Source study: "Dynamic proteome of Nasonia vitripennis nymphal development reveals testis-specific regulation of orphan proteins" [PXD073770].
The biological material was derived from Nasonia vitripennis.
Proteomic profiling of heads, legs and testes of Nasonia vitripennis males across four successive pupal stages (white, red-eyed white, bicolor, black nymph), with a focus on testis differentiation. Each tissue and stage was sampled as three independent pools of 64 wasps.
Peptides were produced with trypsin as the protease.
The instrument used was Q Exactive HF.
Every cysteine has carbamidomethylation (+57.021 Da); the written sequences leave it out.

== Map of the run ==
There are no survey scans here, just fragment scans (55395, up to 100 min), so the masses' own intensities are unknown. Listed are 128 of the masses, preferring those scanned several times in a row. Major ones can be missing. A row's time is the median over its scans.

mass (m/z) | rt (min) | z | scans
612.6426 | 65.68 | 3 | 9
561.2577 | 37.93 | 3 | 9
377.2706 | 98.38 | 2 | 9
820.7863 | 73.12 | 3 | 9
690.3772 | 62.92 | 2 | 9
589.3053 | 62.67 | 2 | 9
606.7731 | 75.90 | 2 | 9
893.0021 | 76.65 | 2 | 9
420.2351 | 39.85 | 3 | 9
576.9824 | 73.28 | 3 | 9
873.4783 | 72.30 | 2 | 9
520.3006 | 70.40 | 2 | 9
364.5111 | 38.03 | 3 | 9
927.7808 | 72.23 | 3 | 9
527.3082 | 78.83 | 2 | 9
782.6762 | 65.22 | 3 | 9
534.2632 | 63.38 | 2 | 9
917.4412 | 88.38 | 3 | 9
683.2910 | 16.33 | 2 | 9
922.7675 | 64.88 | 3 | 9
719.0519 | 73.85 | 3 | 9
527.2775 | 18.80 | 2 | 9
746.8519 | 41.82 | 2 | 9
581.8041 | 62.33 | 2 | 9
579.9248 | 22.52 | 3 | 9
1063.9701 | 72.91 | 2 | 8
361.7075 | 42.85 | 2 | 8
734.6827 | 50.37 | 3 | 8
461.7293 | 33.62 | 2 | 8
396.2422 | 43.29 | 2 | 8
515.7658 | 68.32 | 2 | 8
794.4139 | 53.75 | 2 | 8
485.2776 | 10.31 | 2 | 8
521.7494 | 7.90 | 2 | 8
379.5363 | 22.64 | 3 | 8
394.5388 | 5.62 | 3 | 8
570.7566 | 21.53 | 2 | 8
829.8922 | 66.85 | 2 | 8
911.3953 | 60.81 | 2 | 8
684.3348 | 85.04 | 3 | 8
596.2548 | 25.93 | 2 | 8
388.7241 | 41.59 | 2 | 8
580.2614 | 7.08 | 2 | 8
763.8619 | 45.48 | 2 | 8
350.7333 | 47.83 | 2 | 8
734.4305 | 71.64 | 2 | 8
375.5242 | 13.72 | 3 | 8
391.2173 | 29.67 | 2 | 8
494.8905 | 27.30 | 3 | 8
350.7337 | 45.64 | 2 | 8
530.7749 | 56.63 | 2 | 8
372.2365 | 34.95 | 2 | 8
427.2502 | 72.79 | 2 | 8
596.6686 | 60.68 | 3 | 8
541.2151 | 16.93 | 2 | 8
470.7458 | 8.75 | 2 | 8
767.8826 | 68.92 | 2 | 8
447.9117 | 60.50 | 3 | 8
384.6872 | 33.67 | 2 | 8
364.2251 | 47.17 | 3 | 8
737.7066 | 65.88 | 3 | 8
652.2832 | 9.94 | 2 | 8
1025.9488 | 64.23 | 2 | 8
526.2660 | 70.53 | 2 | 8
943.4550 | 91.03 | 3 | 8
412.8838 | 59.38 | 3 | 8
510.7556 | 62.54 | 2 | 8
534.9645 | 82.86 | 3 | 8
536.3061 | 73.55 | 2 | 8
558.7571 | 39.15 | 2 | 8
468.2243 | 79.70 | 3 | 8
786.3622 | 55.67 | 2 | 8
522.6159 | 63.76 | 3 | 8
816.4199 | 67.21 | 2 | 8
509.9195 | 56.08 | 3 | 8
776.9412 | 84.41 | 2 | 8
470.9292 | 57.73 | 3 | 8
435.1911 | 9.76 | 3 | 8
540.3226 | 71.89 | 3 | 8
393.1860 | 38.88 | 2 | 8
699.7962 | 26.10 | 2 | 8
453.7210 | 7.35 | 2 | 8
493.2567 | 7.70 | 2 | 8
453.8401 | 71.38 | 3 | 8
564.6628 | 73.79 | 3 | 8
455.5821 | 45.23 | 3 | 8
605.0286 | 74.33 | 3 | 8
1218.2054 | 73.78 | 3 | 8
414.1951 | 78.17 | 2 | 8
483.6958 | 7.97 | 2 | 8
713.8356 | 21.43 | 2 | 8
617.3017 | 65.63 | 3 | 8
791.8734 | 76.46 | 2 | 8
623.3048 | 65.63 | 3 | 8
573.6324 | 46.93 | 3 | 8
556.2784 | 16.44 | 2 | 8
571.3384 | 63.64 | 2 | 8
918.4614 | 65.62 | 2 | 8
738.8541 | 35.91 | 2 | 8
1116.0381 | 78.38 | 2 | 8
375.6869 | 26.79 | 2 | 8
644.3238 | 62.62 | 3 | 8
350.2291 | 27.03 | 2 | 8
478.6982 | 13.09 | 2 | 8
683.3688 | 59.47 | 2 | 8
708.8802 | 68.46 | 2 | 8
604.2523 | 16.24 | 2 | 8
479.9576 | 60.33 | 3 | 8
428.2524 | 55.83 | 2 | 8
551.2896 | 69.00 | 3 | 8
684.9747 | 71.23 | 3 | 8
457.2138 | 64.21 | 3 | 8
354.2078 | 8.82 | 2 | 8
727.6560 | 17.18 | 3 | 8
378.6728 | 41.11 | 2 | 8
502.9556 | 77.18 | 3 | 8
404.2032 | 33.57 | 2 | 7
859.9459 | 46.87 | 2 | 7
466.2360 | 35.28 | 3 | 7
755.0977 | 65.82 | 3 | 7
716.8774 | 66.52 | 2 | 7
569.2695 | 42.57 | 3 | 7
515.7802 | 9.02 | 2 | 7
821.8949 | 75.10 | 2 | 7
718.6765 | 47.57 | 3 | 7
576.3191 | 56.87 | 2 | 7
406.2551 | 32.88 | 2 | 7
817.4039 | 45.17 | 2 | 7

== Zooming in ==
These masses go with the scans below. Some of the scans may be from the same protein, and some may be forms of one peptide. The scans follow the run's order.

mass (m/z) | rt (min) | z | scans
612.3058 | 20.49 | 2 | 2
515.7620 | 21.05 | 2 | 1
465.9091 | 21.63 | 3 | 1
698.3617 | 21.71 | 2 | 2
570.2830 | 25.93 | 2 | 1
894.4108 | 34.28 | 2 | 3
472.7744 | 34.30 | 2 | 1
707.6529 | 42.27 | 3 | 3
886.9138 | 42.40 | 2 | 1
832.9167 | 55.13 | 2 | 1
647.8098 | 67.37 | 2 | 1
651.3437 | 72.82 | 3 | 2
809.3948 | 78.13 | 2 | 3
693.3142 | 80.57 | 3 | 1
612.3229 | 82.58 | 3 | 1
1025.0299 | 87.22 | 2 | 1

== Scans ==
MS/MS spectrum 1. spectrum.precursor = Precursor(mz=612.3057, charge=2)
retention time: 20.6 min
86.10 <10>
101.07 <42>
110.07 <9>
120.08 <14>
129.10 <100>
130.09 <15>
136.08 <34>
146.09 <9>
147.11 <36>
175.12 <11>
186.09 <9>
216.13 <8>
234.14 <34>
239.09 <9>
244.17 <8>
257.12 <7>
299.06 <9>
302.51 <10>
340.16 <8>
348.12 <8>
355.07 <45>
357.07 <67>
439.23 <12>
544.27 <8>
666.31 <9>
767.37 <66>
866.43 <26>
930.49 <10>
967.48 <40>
Explained peaks: y1 +K 147.11; y2 +S 234.14; y6 666.31; y7 +T 767.37; y8 +V 866.43; y9 +T 967.48; b3 +AGQ 257.12; y1-H2O 129.10; y1-NH3 130.09; y2-H2O 216.13; b4-H2O 340.16; b5-H2O 439.23; a2 101.07; internal GQ 186.09; imm F 120.08
Peptide: AGQTVTNNGFSK
Posterior probability: 99%
Protein: Uncharacterized protein (A0A7M6UDT2)

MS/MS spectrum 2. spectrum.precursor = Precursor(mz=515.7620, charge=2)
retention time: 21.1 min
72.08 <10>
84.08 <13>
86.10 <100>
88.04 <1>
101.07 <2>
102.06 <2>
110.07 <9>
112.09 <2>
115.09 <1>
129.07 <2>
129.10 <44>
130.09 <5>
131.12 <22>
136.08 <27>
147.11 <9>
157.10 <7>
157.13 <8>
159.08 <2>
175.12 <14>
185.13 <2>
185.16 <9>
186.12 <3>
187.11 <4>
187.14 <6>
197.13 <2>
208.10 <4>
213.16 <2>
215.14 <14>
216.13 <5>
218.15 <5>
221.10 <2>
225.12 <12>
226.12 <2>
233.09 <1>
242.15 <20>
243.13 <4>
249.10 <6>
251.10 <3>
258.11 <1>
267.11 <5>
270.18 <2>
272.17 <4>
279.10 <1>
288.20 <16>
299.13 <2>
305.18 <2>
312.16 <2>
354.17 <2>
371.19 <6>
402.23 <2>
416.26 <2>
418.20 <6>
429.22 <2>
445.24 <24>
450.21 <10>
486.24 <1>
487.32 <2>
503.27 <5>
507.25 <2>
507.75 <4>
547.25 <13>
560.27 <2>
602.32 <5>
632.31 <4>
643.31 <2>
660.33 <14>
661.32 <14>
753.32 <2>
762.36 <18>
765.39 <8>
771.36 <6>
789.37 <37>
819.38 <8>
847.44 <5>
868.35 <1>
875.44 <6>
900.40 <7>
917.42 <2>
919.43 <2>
Explained peaks: y1 +R 175.12; y3 +NE 418.20; y4 +E 547.25; y5 +I 660.33; y6 +E 789.37; y7 +Q 917.42; b2 +LQ 242.15; b3 +E 371.19; y6-H2O 771.36; y7-NH3 900.40; y7-H2O 2+ 450.21; b2-NH3 225.12; b3-NH3 354.17; p-NH3 2+ 507.25; imm L/I 86.10; imm Q 101.07; imm E 102.06; imm R-NH3 112.09
Peptide: LQEIENER
Posterior probability: 99%
Protein: Uncharacterized protein (A0A7M6UDT2)

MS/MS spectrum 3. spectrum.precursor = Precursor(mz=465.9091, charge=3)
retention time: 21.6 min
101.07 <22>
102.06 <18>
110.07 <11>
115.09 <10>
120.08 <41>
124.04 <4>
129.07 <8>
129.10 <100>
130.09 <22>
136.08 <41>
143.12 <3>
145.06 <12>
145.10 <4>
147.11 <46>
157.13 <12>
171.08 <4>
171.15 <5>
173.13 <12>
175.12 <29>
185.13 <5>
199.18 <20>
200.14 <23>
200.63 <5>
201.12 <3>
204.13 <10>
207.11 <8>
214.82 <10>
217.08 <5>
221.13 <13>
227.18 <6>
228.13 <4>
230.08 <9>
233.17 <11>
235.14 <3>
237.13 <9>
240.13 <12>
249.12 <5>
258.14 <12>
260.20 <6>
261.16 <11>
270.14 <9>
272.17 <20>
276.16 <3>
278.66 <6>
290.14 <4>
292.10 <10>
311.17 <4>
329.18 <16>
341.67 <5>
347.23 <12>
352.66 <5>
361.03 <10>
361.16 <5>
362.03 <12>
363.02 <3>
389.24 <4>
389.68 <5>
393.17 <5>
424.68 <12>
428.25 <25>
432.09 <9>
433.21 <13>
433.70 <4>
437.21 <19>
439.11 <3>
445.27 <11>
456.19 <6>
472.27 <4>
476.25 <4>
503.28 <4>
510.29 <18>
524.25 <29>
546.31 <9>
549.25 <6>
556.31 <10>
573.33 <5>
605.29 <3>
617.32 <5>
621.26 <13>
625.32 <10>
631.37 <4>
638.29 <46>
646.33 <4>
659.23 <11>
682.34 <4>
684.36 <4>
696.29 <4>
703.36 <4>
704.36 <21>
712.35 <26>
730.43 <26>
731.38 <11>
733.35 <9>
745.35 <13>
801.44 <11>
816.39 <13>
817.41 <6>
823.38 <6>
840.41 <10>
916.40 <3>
Explained peaks: y1 +K 147.11; y2 +L 260.20; y3 +S 347.23; y4 +Y 510.29; y5 +D 625.32; y6 +S 712.35; y7 +Q 840.41; b2 +KE 258.14; b3 +A 329.18; b4 +V 428.25; b5 +Q 556.31; b5 2+ 278.66; b6 +Q 684.36; y1-H2O 129.10; y1-NH3 130.09; y7-NH3 823.38; b2-H2O 240.13; b3-H2O 311.17; b5-NH3 2+ 270.14; imm Q 101.07; imm E 102.06; imm Y 136.08
Peptide: KEAVQQSDYSLK
Posterior probability: 99%
Protein: Aminopeptidase (A0A7M7QKC8)
Probably co-isolated: SGM(ox)NSFDR, charge 2, m/z 465.19; its peaks: b2 145.06; y1 175.12; y2 290.14; b3 292.10; y3 437.21; y4 524.25; y5 638.29

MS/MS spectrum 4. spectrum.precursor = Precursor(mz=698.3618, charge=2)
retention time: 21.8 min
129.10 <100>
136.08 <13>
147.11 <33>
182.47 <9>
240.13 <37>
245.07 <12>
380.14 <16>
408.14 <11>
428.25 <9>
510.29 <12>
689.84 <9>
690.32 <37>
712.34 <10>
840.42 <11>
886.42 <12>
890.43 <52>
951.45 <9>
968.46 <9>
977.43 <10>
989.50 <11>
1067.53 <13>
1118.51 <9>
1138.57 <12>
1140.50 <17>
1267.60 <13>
Same neutral mass as scan 3, in a different charge state and at about the same time. Recurring here: scan 3's b4, y1, y4, y6 and y7.
Explained peaks: y1 +K 147.11; y4 +YSL 510.29; y6 +SD 712.34; y7 +Q 840.42; y8 +Q 968.46; y9 +V 1067.53; y10 +A 1138.57; y11 +E 1267.60; b4 428.25; b8 886.42; y1-H2O 129.10; y8-NH3 951.45; b2-H2O 240.13; b10-H2O 1118.51; p-NH3 2+ 689.84; imm Y 136.08
Peptide: KEAVQQSDYSLK
Posterior probability: 99%
Protein: Aminopeptidase (A0A7M7QKC8)

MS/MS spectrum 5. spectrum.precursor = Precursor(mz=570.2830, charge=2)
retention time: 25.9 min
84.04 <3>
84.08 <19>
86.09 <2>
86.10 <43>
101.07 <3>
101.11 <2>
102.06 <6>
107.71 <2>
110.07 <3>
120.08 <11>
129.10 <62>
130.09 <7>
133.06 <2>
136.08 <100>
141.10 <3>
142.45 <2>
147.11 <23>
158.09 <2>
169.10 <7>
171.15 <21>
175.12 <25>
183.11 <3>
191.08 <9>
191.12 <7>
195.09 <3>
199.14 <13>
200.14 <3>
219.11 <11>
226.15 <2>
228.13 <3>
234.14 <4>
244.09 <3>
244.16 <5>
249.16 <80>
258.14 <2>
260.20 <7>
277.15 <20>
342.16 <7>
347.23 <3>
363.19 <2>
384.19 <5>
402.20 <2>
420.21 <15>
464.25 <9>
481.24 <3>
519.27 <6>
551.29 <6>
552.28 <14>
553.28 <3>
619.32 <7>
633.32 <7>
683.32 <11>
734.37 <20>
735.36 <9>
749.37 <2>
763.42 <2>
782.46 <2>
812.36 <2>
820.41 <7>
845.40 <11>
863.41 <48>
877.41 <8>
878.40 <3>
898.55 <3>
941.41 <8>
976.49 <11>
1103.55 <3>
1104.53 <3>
Explained peaks: y1 +K 147.11; y3 +SE 363.19; y4 +G 420.21; y5 +V 519.27; y6 +N 633.32; y7 +T 734.37; y8 +E 863.41; y9 +L 976.49; b2 +YL 277.15; y1-H2O 129.10; y1-NH3 130.09; y2-H2O 258.14; y8-H2O 845.40; a2 249.16; imm E-H2O 84.04; imm K-NH3 84.08; imm L/I 86.10; imm K 101.11; imm E 102.06; imm Y 136.08
Peptide: YLETNVGSEK
Posterior probability: 99%
Protein: Aminopeptidase (A0A7M7QKC8)

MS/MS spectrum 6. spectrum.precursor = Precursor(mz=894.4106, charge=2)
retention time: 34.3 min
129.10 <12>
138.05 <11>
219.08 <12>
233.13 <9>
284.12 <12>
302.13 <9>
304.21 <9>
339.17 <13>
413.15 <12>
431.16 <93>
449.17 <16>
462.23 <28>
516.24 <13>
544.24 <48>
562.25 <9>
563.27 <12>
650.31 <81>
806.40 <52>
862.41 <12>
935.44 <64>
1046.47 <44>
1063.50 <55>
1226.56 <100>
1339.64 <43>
Explained peaks: y4 462.23; y5 +T 563.27; y6 +S 650.31; y8 +GV 806.40; y9 +E 935.44; y10 +Q 1063.50; y11 +Y 1226.56; y12 +L 1339.64; b3 +ETA 302.13; b4 +M(ox) 449.17; b5 +L 562.25; y1-H2O 129.10; y10-NH3 1046.47; b3-H2O 284.12; b4-H2O 431.16; b5-H2O 544.24; internal AM(ox) 219.08
Peptide: ETAM(ox)LYQEGVSTSNNK
Posterior probability: 99%
Protein: Aminopeptidase (A0A7M7QKC8)

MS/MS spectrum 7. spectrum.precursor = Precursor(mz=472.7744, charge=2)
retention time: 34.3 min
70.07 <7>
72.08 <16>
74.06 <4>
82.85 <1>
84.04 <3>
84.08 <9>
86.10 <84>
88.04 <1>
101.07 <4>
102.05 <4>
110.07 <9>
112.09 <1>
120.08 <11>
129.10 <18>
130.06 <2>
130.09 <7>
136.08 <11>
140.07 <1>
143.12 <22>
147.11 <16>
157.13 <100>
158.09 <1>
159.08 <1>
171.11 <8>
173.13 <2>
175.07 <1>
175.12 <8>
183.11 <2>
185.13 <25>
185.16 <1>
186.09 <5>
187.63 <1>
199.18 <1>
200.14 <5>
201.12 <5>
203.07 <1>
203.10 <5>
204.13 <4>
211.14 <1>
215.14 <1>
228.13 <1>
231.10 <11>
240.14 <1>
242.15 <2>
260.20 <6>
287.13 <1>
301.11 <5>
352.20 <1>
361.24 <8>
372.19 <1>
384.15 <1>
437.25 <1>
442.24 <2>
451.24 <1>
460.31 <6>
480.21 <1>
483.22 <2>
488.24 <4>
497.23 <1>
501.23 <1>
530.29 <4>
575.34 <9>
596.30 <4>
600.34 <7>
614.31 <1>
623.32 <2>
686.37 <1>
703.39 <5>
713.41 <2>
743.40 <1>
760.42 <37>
Explained peaks: y1 +K 147.11; y2 +I 260.20; y3 +T 361.24; y4 +V 460.31; y5 +D 575.34; y6 +Q 703.39; y6 2+ 352.20; y7 +G 760.42; y8 2+ +L 437.25; b2 +AL 185.13; b3 +G 242.15; y1-H2O 129.10; y1-NH3 130.09; y6-NH3 686.37; y7-NH3 743.40; a2 157.13; internal LG-CO 143.12; internal GQ-CO 158.09; internal LG 171.11; internal VT-CO 173.13; internal VT-H2O 183.11; internal GQ 186.09; internal VT 201.12; internal TI 215.14; internal GQD 301.11; imm V 72.08; imm T 74.06; imm Q-NH3 84.04; imm K-NH3 84.08; imm L/I 86.10; imm D 88.04; imm Q 101.07
Peptide: ALGQDVTIK
Posterior probability: 99%
Protein: Aminopeptidase (A0A7M7QKC8)

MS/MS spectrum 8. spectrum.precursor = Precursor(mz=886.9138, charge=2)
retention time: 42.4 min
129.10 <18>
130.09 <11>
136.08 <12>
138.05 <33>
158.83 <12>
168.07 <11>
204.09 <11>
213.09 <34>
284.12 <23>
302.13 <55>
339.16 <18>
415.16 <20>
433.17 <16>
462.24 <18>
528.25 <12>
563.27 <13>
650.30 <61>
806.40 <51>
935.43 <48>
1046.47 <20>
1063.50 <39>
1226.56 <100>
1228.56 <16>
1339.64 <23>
Explained peaks: y4 462.24; y5 +T 563.27; y6 +S 650.30; y8 +GV 806.40; y9 +E 935.43; y10 +Q 1063.50; y11 +Y 1226.56; y12 +L 1339.64; b3 +ETA 302.13; b4 +M 433.17; y1-H2O 129.10; y1-NH3 130.09; y10-NH3 1046.47; b2-H2O 213.09; b3-H2O 284.12; b4-H2O 415.16; b5-H2O 528.25; imm Y 136.08
Peptide: ETAMLYQEGVSTSNNK picked at isotope +1
Posterior probability: 99%
Protein: Aminopeptidase (A0A7M7QKC8)

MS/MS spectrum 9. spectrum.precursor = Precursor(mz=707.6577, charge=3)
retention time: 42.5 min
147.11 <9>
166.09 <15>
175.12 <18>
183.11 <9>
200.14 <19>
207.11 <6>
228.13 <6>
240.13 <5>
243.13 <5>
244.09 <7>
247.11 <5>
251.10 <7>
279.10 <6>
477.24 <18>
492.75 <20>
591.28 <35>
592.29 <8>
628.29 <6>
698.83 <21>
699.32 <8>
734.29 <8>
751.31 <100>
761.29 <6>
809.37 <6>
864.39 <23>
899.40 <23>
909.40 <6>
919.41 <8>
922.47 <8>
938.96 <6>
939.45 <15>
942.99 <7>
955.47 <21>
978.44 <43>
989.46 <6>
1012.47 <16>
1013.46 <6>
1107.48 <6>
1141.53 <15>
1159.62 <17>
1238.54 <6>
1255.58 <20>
Explained peaks: y1 +R 175.12; y4 +QSS 477.24; y5 +N 591.28; y6 +C 751.31; y7 +I 864.39; y8 +N 978.44; y9 +E 1107.48; b2 +YD 279.10; b7 899.40; b8 +L 1012.47; b9 +E 1141.53; b10 +N 1255.58; b10 2+ 628.29; y6-NH3 734.29; b10-NH3 1238.54; a2 251.10; internal NL-CO 200.14; internal NL 228.13; internal LE 243.13; internal DQ 244.09
Peptide: YDQLHQNLENICNQSSR picked at isotope +2
Posterior probability: 99%
Protein: Uncharacterized protein (A0A7M6UDT2)

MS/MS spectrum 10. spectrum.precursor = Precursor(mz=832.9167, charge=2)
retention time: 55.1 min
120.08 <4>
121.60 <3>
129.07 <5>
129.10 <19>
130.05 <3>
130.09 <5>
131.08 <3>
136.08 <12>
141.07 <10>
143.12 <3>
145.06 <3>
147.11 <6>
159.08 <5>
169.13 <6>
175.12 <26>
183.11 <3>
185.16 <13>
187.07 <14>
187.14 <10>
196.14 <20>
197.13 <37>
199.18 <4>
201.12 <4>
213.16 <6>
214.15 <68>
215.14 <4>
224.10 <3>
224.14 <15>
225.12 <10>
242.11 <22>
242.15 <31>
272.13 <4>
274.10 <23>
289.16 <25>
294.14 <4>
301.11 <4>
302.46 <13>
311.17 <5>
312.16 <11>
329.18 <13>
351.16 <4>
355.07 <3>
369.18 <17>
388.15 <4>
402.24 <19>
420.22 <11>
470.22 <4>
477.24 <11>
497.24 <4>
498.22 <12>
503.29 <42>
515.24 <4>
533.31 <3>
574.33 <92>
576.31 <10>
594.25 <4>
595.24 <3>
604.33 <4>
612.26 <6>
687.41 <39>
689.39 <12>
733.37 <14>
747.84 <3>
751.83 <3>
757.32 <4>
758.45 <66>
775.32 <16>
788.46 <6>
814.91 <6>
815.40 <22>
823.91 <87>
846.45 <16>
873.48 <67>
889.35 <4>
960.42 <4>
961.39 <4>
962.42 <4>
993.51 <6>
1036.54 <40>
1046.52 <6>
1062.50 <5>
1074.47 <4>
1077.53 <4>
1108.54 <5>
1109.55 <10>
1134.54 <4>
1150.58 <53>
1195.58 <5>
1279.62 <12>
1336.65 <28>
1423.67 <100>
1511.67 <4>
Explained peaks: y1 +R 175.12; y2 +N 289.16; y3 +I 402.24; y4 +T 503.29; y5 +A 574.33; y6 +I 687.41; y7 +A 758.45; y8 +D 873.48; y9 +Y 1036.54; y10 +N 1150.58; y11 +E 1279.62; y12 +G 1336.65; y13 +S 1423.67; b2 +QL 242.15; b3 +S 329.18; b5 +GE 515.24; y2-NH3 272.13; b2-H2O 224.14; b2-NH3 225.12; b3-H2O 311.17; b3-NH3 312.16; b4-NH3 369.18; b5-H2O 497.24; b5-NH3 498.22; b6-NH3 612.26; b7-NH3 775.32; b9-NH3 961.39; b10-NH3 1074.47; a2 214.15; p-H2O 2+ 823.91; internal SG 145.06; internal GE-CO 159.08; internal LS-H2O 183.11; internal GE 187.07; internal TI-CO 187.14; internal TI-H2O 197.13; internal LS 201.12; internal TI 215.14; internal SGE 274.10; internal GEN 301.11; internal SGEN 388.15; imm Y 136.08
Peptide: QLSGENYDAIATINR
Posterior probability: 99%
Protein: Aminopeptidase (A0A7M7QKC8)
Probably co-isolated: VLEDADM(ox)SKKDVDEIVLVGGSTR, charge 3, m/z 831.43; its peaks: b2 213.16; y5 477.24; y6 576.31; y7 689.39; y8 788.46

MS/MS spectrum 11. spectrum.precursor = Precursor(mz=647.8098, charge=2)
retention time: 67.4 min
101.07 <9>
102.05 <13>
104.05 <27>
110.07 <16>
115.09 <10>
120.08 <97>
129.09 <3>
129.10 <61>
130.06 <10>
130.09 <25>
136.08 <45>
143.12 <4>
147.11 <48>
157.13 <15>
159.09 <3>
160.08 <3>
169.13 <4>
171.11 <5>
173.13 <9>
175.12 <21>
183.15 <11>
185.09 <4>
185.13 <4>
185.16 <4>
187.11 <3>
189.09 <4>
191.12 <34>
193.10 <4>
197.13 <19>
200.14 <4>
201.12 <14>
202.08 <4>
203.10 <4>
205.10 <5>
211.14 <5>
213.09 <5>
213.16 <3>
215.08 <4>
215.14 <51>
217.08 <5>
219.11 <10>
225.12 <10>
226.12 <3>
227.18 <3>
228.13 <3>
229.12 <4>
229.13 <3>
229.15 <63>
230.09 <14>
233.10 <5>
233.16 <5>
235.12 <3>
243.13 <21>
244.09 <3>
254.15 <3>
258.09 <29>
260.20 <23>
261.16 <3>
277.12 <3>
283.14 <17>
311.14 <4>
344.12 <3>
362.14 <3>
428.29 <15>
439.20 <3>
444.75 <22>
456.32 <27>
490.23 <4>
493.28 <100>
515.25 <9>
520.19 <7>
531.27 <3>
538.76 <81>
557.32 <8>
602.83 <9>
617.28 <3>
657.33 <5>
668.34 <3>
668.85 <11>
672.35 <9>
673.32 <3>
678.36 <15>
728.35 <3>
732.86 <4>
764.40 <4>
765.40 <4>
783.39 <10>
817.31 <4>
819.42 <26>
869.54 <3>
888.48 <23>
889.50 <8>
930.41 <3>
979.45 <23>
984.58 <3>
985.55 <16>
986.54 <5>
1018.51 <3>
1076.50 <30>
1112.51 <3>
Explained peaks: y1 +K 147.11; y2 +L 260.20; y4 +PA 428.29; y5 +E 557.32; y6 +D 672.35; y7 +F 819.42; y8 +C 979.45; y8 2+ 490.23; y9 +P 1076.50; y9 2+ 538.76; b2 +AF 219.11; y1-H2O 129.10; y1-NH3 130.09; a2 191.12; imm E 102.05; imm F 120.08
Peptide: AFPCFDEPALK
Posterior probability: 99%
Protein: Aminopeptidase (A0A7M7QKC8)

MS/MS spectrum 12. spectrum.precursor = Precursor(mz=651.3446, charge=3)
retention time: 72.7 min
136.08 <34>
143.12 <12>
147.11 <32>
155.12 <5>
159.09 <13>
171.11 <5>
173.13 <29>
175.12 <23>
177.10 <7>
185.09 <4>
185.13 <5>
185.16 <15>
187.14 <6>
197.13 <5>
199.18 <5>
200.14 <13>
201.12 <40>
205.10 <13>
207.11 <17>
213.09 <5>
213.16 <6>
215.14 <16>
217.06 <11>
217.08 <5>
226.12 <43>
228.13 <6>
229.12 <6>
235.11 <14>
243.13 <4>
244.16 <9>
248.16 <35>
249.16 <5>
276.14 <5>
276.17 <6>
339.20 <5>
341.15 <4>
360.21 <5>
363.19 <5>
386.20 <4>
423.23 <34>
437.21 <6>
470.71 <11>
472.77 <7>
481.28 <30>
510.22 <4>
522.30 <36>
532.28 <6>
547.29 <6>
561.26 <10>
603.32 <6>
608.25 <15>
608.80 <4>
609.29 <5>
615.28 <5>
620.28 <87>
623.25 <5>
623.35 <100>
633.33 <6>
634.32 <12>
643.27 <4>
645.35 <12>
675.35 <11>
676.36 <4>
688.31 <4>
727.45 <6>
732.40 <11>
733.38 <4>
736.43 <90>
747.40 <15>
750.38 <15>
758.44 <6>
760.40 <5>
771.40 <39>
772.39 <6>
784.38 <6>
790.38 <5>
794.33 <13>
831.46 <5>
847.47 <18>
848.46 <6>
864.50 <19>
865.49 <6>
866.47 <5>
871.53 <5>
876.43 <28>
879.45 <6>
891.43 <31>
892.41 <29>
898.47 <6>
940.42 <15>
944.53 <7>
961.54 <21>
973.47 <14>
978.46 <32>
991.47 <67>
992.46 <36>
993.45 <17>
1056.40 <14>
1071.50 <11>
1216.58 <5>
Explained peaks: y1 +R 175.12; y2 +T 276.17; y3 +F 423.23; y4 +V 522.30; y5 +T 623.35; y6 +L 736.43; y7 +Q 864.50; y8 +P 961.54; y8 2+ 481.28; y10 2+ +ED 603.32; y15 2+ 898.47; b5 547.29; b6 +S 634.32; b7 +L 747.40; b8 +E 876.43; b9 +D 991.47; b11 +PQ 1216.58; b11 2+ 608.80; y6-NH3 2+ 360.21; y7-NH3 847.47; y8-NH3 944.53; y8-NH3 2+ 472.77; b9-H2O 973.47; b10-NH3 1071.50; p-H2O 3+ 645.35; internal PQL 339.20; internal DPQ 341.15
Peptide: VGFKDSLEDPQLTVFTR
Posterior probability: 99%
Protein: Aminopeptidase (A0A7M7QKC8)

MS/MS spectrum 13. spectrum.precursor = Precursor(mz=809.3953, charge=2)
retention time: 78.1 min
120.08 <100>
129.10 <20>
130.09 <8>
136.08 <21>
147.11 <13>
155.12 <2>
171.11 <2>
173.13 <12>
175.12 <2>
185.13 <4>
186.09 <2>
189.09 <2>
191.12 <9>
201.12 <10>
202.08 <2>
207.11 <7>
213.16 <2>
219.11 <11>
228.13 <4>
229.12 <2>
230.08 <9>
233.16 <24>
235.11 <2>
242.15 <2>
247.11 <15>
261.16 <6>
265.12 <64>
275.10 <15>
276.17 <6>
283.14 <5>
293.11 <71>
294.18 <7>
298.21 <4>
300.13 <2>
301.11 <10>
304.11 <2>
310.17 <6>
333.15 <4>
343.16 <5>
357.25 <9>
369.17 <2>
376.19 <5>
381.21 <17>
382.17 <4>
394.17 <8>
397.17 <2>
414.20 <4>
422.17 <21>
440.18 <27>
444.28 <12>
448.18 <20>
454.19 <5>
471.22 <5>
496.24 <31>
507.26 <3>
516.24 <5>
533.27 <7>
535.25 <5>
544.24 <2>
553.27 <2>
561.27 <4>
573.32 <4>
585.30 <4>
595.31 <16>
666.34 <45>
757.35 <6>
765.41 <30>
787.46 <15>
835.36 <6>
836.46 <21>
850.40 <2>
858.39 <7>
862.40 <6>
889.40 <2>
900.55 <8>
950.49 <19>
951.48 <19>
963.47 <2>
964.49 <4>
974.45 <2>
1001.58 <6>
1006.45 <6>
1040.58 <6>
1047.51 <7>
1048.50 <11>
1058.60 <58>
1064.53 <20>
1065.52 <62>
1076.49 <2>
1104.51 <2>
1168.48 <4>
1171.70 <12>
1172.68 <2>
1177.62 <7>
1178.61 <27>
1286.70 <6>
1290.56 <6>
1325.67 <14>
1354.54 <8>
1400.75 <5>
Explained peaks: none
Peptide: unassigned
Several fragments fit a peptide of similar m/z: EYFINNAVAVDSFK, charge 2, m/z 808.90; its peaks: y1 147.11; b2 293.11; y2 294.18; y3 381.21; b3 440.18; y4 496.24; b4 553.27; y5 595.31; y6 666.34; y7 765.41; y9 950.49; y11 1177.62

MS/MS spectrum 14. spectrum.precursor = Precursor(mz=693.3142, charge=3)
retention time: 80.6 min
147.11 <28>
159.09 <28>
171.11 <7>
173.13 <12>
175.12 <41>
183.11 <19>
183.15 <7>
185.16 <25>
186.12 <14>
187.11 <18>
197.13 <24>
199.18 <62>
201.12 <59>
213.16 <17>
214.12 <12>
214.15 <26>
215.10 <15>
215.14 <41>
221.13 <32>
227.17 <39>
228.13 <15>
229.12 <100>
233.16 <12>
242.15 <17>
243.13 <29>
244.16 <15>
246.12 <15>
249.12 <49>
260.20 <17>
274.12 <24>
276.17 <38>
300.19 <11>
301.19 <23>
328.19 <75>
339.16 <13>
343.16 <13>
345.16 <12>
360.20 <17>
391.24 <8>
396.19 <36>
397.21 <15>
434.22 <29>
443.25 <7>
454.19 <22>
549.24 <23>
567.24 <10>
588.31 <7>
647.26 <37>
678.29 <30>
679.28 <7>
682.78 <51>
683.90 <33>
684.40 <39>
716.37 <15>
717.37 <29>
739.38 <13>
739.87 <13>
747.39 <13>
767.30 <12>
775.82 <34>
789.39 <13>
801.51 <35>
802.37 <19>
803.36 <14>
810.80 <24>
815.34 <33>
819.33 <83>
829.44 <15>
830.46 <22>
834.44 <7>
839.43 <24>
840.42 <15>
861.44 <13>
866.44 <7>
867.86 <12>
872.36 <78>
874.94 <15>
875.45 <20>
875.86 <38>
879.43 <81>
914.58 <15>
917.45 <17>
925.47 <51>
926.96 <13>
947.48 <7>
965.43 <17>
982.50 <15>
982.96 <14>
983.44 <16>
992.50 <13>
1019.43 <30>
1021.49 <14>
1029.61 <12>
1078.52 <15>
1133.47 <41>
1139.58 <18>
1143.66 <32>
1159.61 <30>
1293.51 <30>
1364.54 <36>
Explained peaks: y1 +R 175.12; y3 +CV 434.22; y4 +D 549.24; y5 +E 678.29; y6 +H 815.34; y7 +G 872.36; y8 +F 1019.43; y9 +N 1133.47; y9 2+ 567.24; y10 +C 1293.51; y10 2+ 647.26; y11 +A 1364.54; y11 2+ 682.78; y12 2+ +W 775.82; y13 2+ +S 819.33; y14 2+ +L 875.86; b2 +ID 229.12; b3 +V 328.19; y12-NH3 2+ 767.30; a2 201.12; a3 300.19; internal SWA 345.16; imm W 159.09
Peptide: IDVLSWACNFGHEDCVR
Posterior probability: 99%
Protein: Aminopeptidase (A0A7M7QKC8)

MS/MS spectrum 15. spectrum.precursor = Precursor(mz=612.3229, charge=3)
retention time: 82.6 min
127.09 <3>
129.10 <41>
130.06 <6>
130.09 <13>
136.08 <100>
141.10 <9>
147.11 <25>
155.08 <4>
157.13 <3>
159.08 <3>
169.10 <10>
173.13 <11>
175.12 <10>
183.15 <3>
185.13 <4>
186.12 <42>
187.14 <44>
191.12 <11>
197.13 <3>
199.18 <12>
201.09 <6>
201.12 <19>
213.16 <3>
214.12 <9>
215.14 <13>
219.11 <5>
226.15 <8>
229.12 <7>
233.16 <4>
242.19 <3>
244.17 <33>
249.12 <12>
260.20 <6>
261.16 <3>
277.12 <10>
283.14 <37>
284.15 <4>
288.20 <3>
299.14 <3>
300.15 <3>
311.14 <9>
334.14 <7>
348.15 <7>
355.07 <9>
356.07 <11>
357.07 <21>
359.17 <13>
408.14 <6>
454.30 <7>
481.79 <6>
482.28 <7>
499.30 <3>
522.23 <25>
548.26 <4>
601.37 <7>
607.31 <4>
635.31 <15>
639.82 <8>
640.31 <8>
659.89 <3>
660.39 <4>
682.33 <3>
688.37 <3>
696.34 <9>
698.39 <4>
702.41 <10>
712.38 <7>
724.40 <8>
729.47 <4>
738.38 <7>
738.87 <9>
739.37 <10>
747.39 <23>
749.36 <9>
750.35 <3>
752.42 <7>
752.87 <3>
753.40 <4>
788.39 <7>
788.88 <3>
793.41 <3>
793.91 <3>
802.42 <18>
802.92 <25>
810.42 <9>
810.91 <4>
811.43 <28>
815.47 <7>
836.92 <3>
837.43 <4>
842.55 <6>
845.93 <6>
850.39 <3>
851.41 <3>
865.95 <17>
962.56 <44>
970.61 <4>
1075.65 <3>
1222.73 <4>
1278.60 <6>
Explained peaks: y1 +K 147.11; y2 +P 244.17; y4 +PL 454.30; y5 +F 601.37; y6 +K 729.47; y7 +I 842.55; y8 +Q 970.61; y11 2+ +DYF 698.39; b2 +YF 311.14; y1-H2O 129.10; y1-NH3 130.09; y2-H2O 226.15; a2 283.14; internal EDY 408.14; imm Y 136.08
Peptide: YFEDYFQIKFPLPK
Posterior probability: 90%
Protein: Aminopeptidase (A0A7M7QKC8)

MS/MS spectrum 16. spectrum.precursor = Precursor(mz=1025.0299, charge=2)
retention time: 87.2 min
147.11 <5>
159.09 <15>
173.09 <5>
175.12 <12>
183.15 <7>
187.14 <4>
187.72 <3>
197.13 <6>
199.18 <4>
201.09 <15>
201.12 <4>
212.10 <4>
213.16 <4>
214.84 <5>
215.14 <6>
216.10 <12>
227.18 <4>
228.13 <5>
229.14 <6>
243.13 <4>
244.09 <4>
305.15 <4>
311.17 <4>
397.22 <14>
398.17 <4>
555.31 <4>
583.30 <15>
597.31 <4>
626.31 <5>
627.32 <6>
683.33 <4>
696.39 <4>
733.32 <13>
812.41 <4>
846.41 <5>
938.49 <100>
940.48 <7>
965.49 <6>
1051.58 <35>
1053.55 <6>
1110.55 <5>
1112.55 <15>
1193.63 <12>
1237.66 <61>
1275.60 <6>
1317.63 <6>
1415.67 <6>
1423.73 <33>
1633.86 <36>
Explained peaks: y1 +R 175.12; y5 627.32; y8 +PLT 938.49; y9 +I 1051.58; y10 +W 1237.66; y11 +W 1423.73; y13 +PL 1633.86; b2 +AE 201.09; b6 626.31; b7 +W 812.41; b4-H2O 398.17; a2 173.09; internal LT-CO 187.14; internal LT-H2O 197.13; internal LT 215.14; internal SQ 216.10; internal PLW 397.22; internal PLWW 583.30; internal PLWWI 696.39; imm W 159.09
Peptide: AESQPLWWIPLTYTTSR
Posterior probability: 99%
Protein: Aminopeptidase (A0A7M7QKC8)

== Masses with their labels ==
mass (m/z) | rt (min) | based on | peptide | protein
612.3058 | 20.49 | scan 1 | AGQTVTNNGFSK | Uncharacterized protein (A0A7M6UDT2)
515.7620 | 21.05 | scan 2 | LQEIENER | Uncharacterized protein (A0A7M6UDT2)
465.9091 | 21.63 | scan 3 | KEAVQQSDYSLK | Aminopeptidase (A0A7M7QKC8)
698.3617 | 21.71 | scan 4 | KEAVQQSDYSLK | Aminopeptidase (A0A7M7QKC8)
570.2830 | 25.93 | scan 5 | YLETNVGSEK | Aminopeptidase (A0A7M7QKC8)
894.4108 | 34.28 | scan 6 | ETAM(ox)LYQEGVSTSNNK | Aminopeptidase (A0A7M7QKC8)
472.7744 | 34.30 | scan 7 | ALGQDVTIK | Aminopeptidase (A0A7M7QKC8)
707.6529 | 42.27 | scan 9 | YDQLHQNLENICNQSSR picked at isotope +2 | Uncharacterized protein (A0A7M6UDT2)
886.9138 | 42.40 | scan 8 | ETAMLYQEGVSTSNNK picked at isotope +1 | Aminopeptidase (A0A7M7QKC8)
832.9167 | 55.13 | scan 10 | QLSGENYDAIATINR | Aminopeptidase (A0A7M7QKC8)
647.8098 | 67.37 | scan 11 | AFPCFDEPALK | Aminopeptidase (A0A7M7QKC8)
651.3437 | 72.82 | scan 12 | VGFKDSLEDPQLTVFTR | Aminopeptidase (A0A7M7QKC8)
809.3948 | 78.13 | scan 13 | no label | -
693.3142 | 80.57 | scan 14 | IDVLSWACNFGHEDCVR | Aminopeptidase (A0A7M7QKC8)
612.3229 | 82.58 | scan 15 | YFEDYFQIKFPLPK | Aminopeptidase (A0A7M7QKC8)
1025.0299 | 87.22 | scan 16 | AESQPLWWIPLTYTTSR | Aminopeptidase (A0A7M7QKC8)

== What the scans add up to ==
- Scans 1, 2 and 9: 3 peptides of Uncharacterized protein (A0A7M6UDT2). These scans cover residues 108-119, 370-377 and 600-616 of its 770 residues.
- Scans 3, 4, 5, 6, 7, 8, 10, 11, 12, 14, 15 and 16: 10 peptides of Aminopeptidase (A0A7M7QKC8). These scans cover residues 253-263, 336-347, 355-368, 392-407, 555-563, 604-620, 677-691, 766-799 and 848-857 of its 999 residues.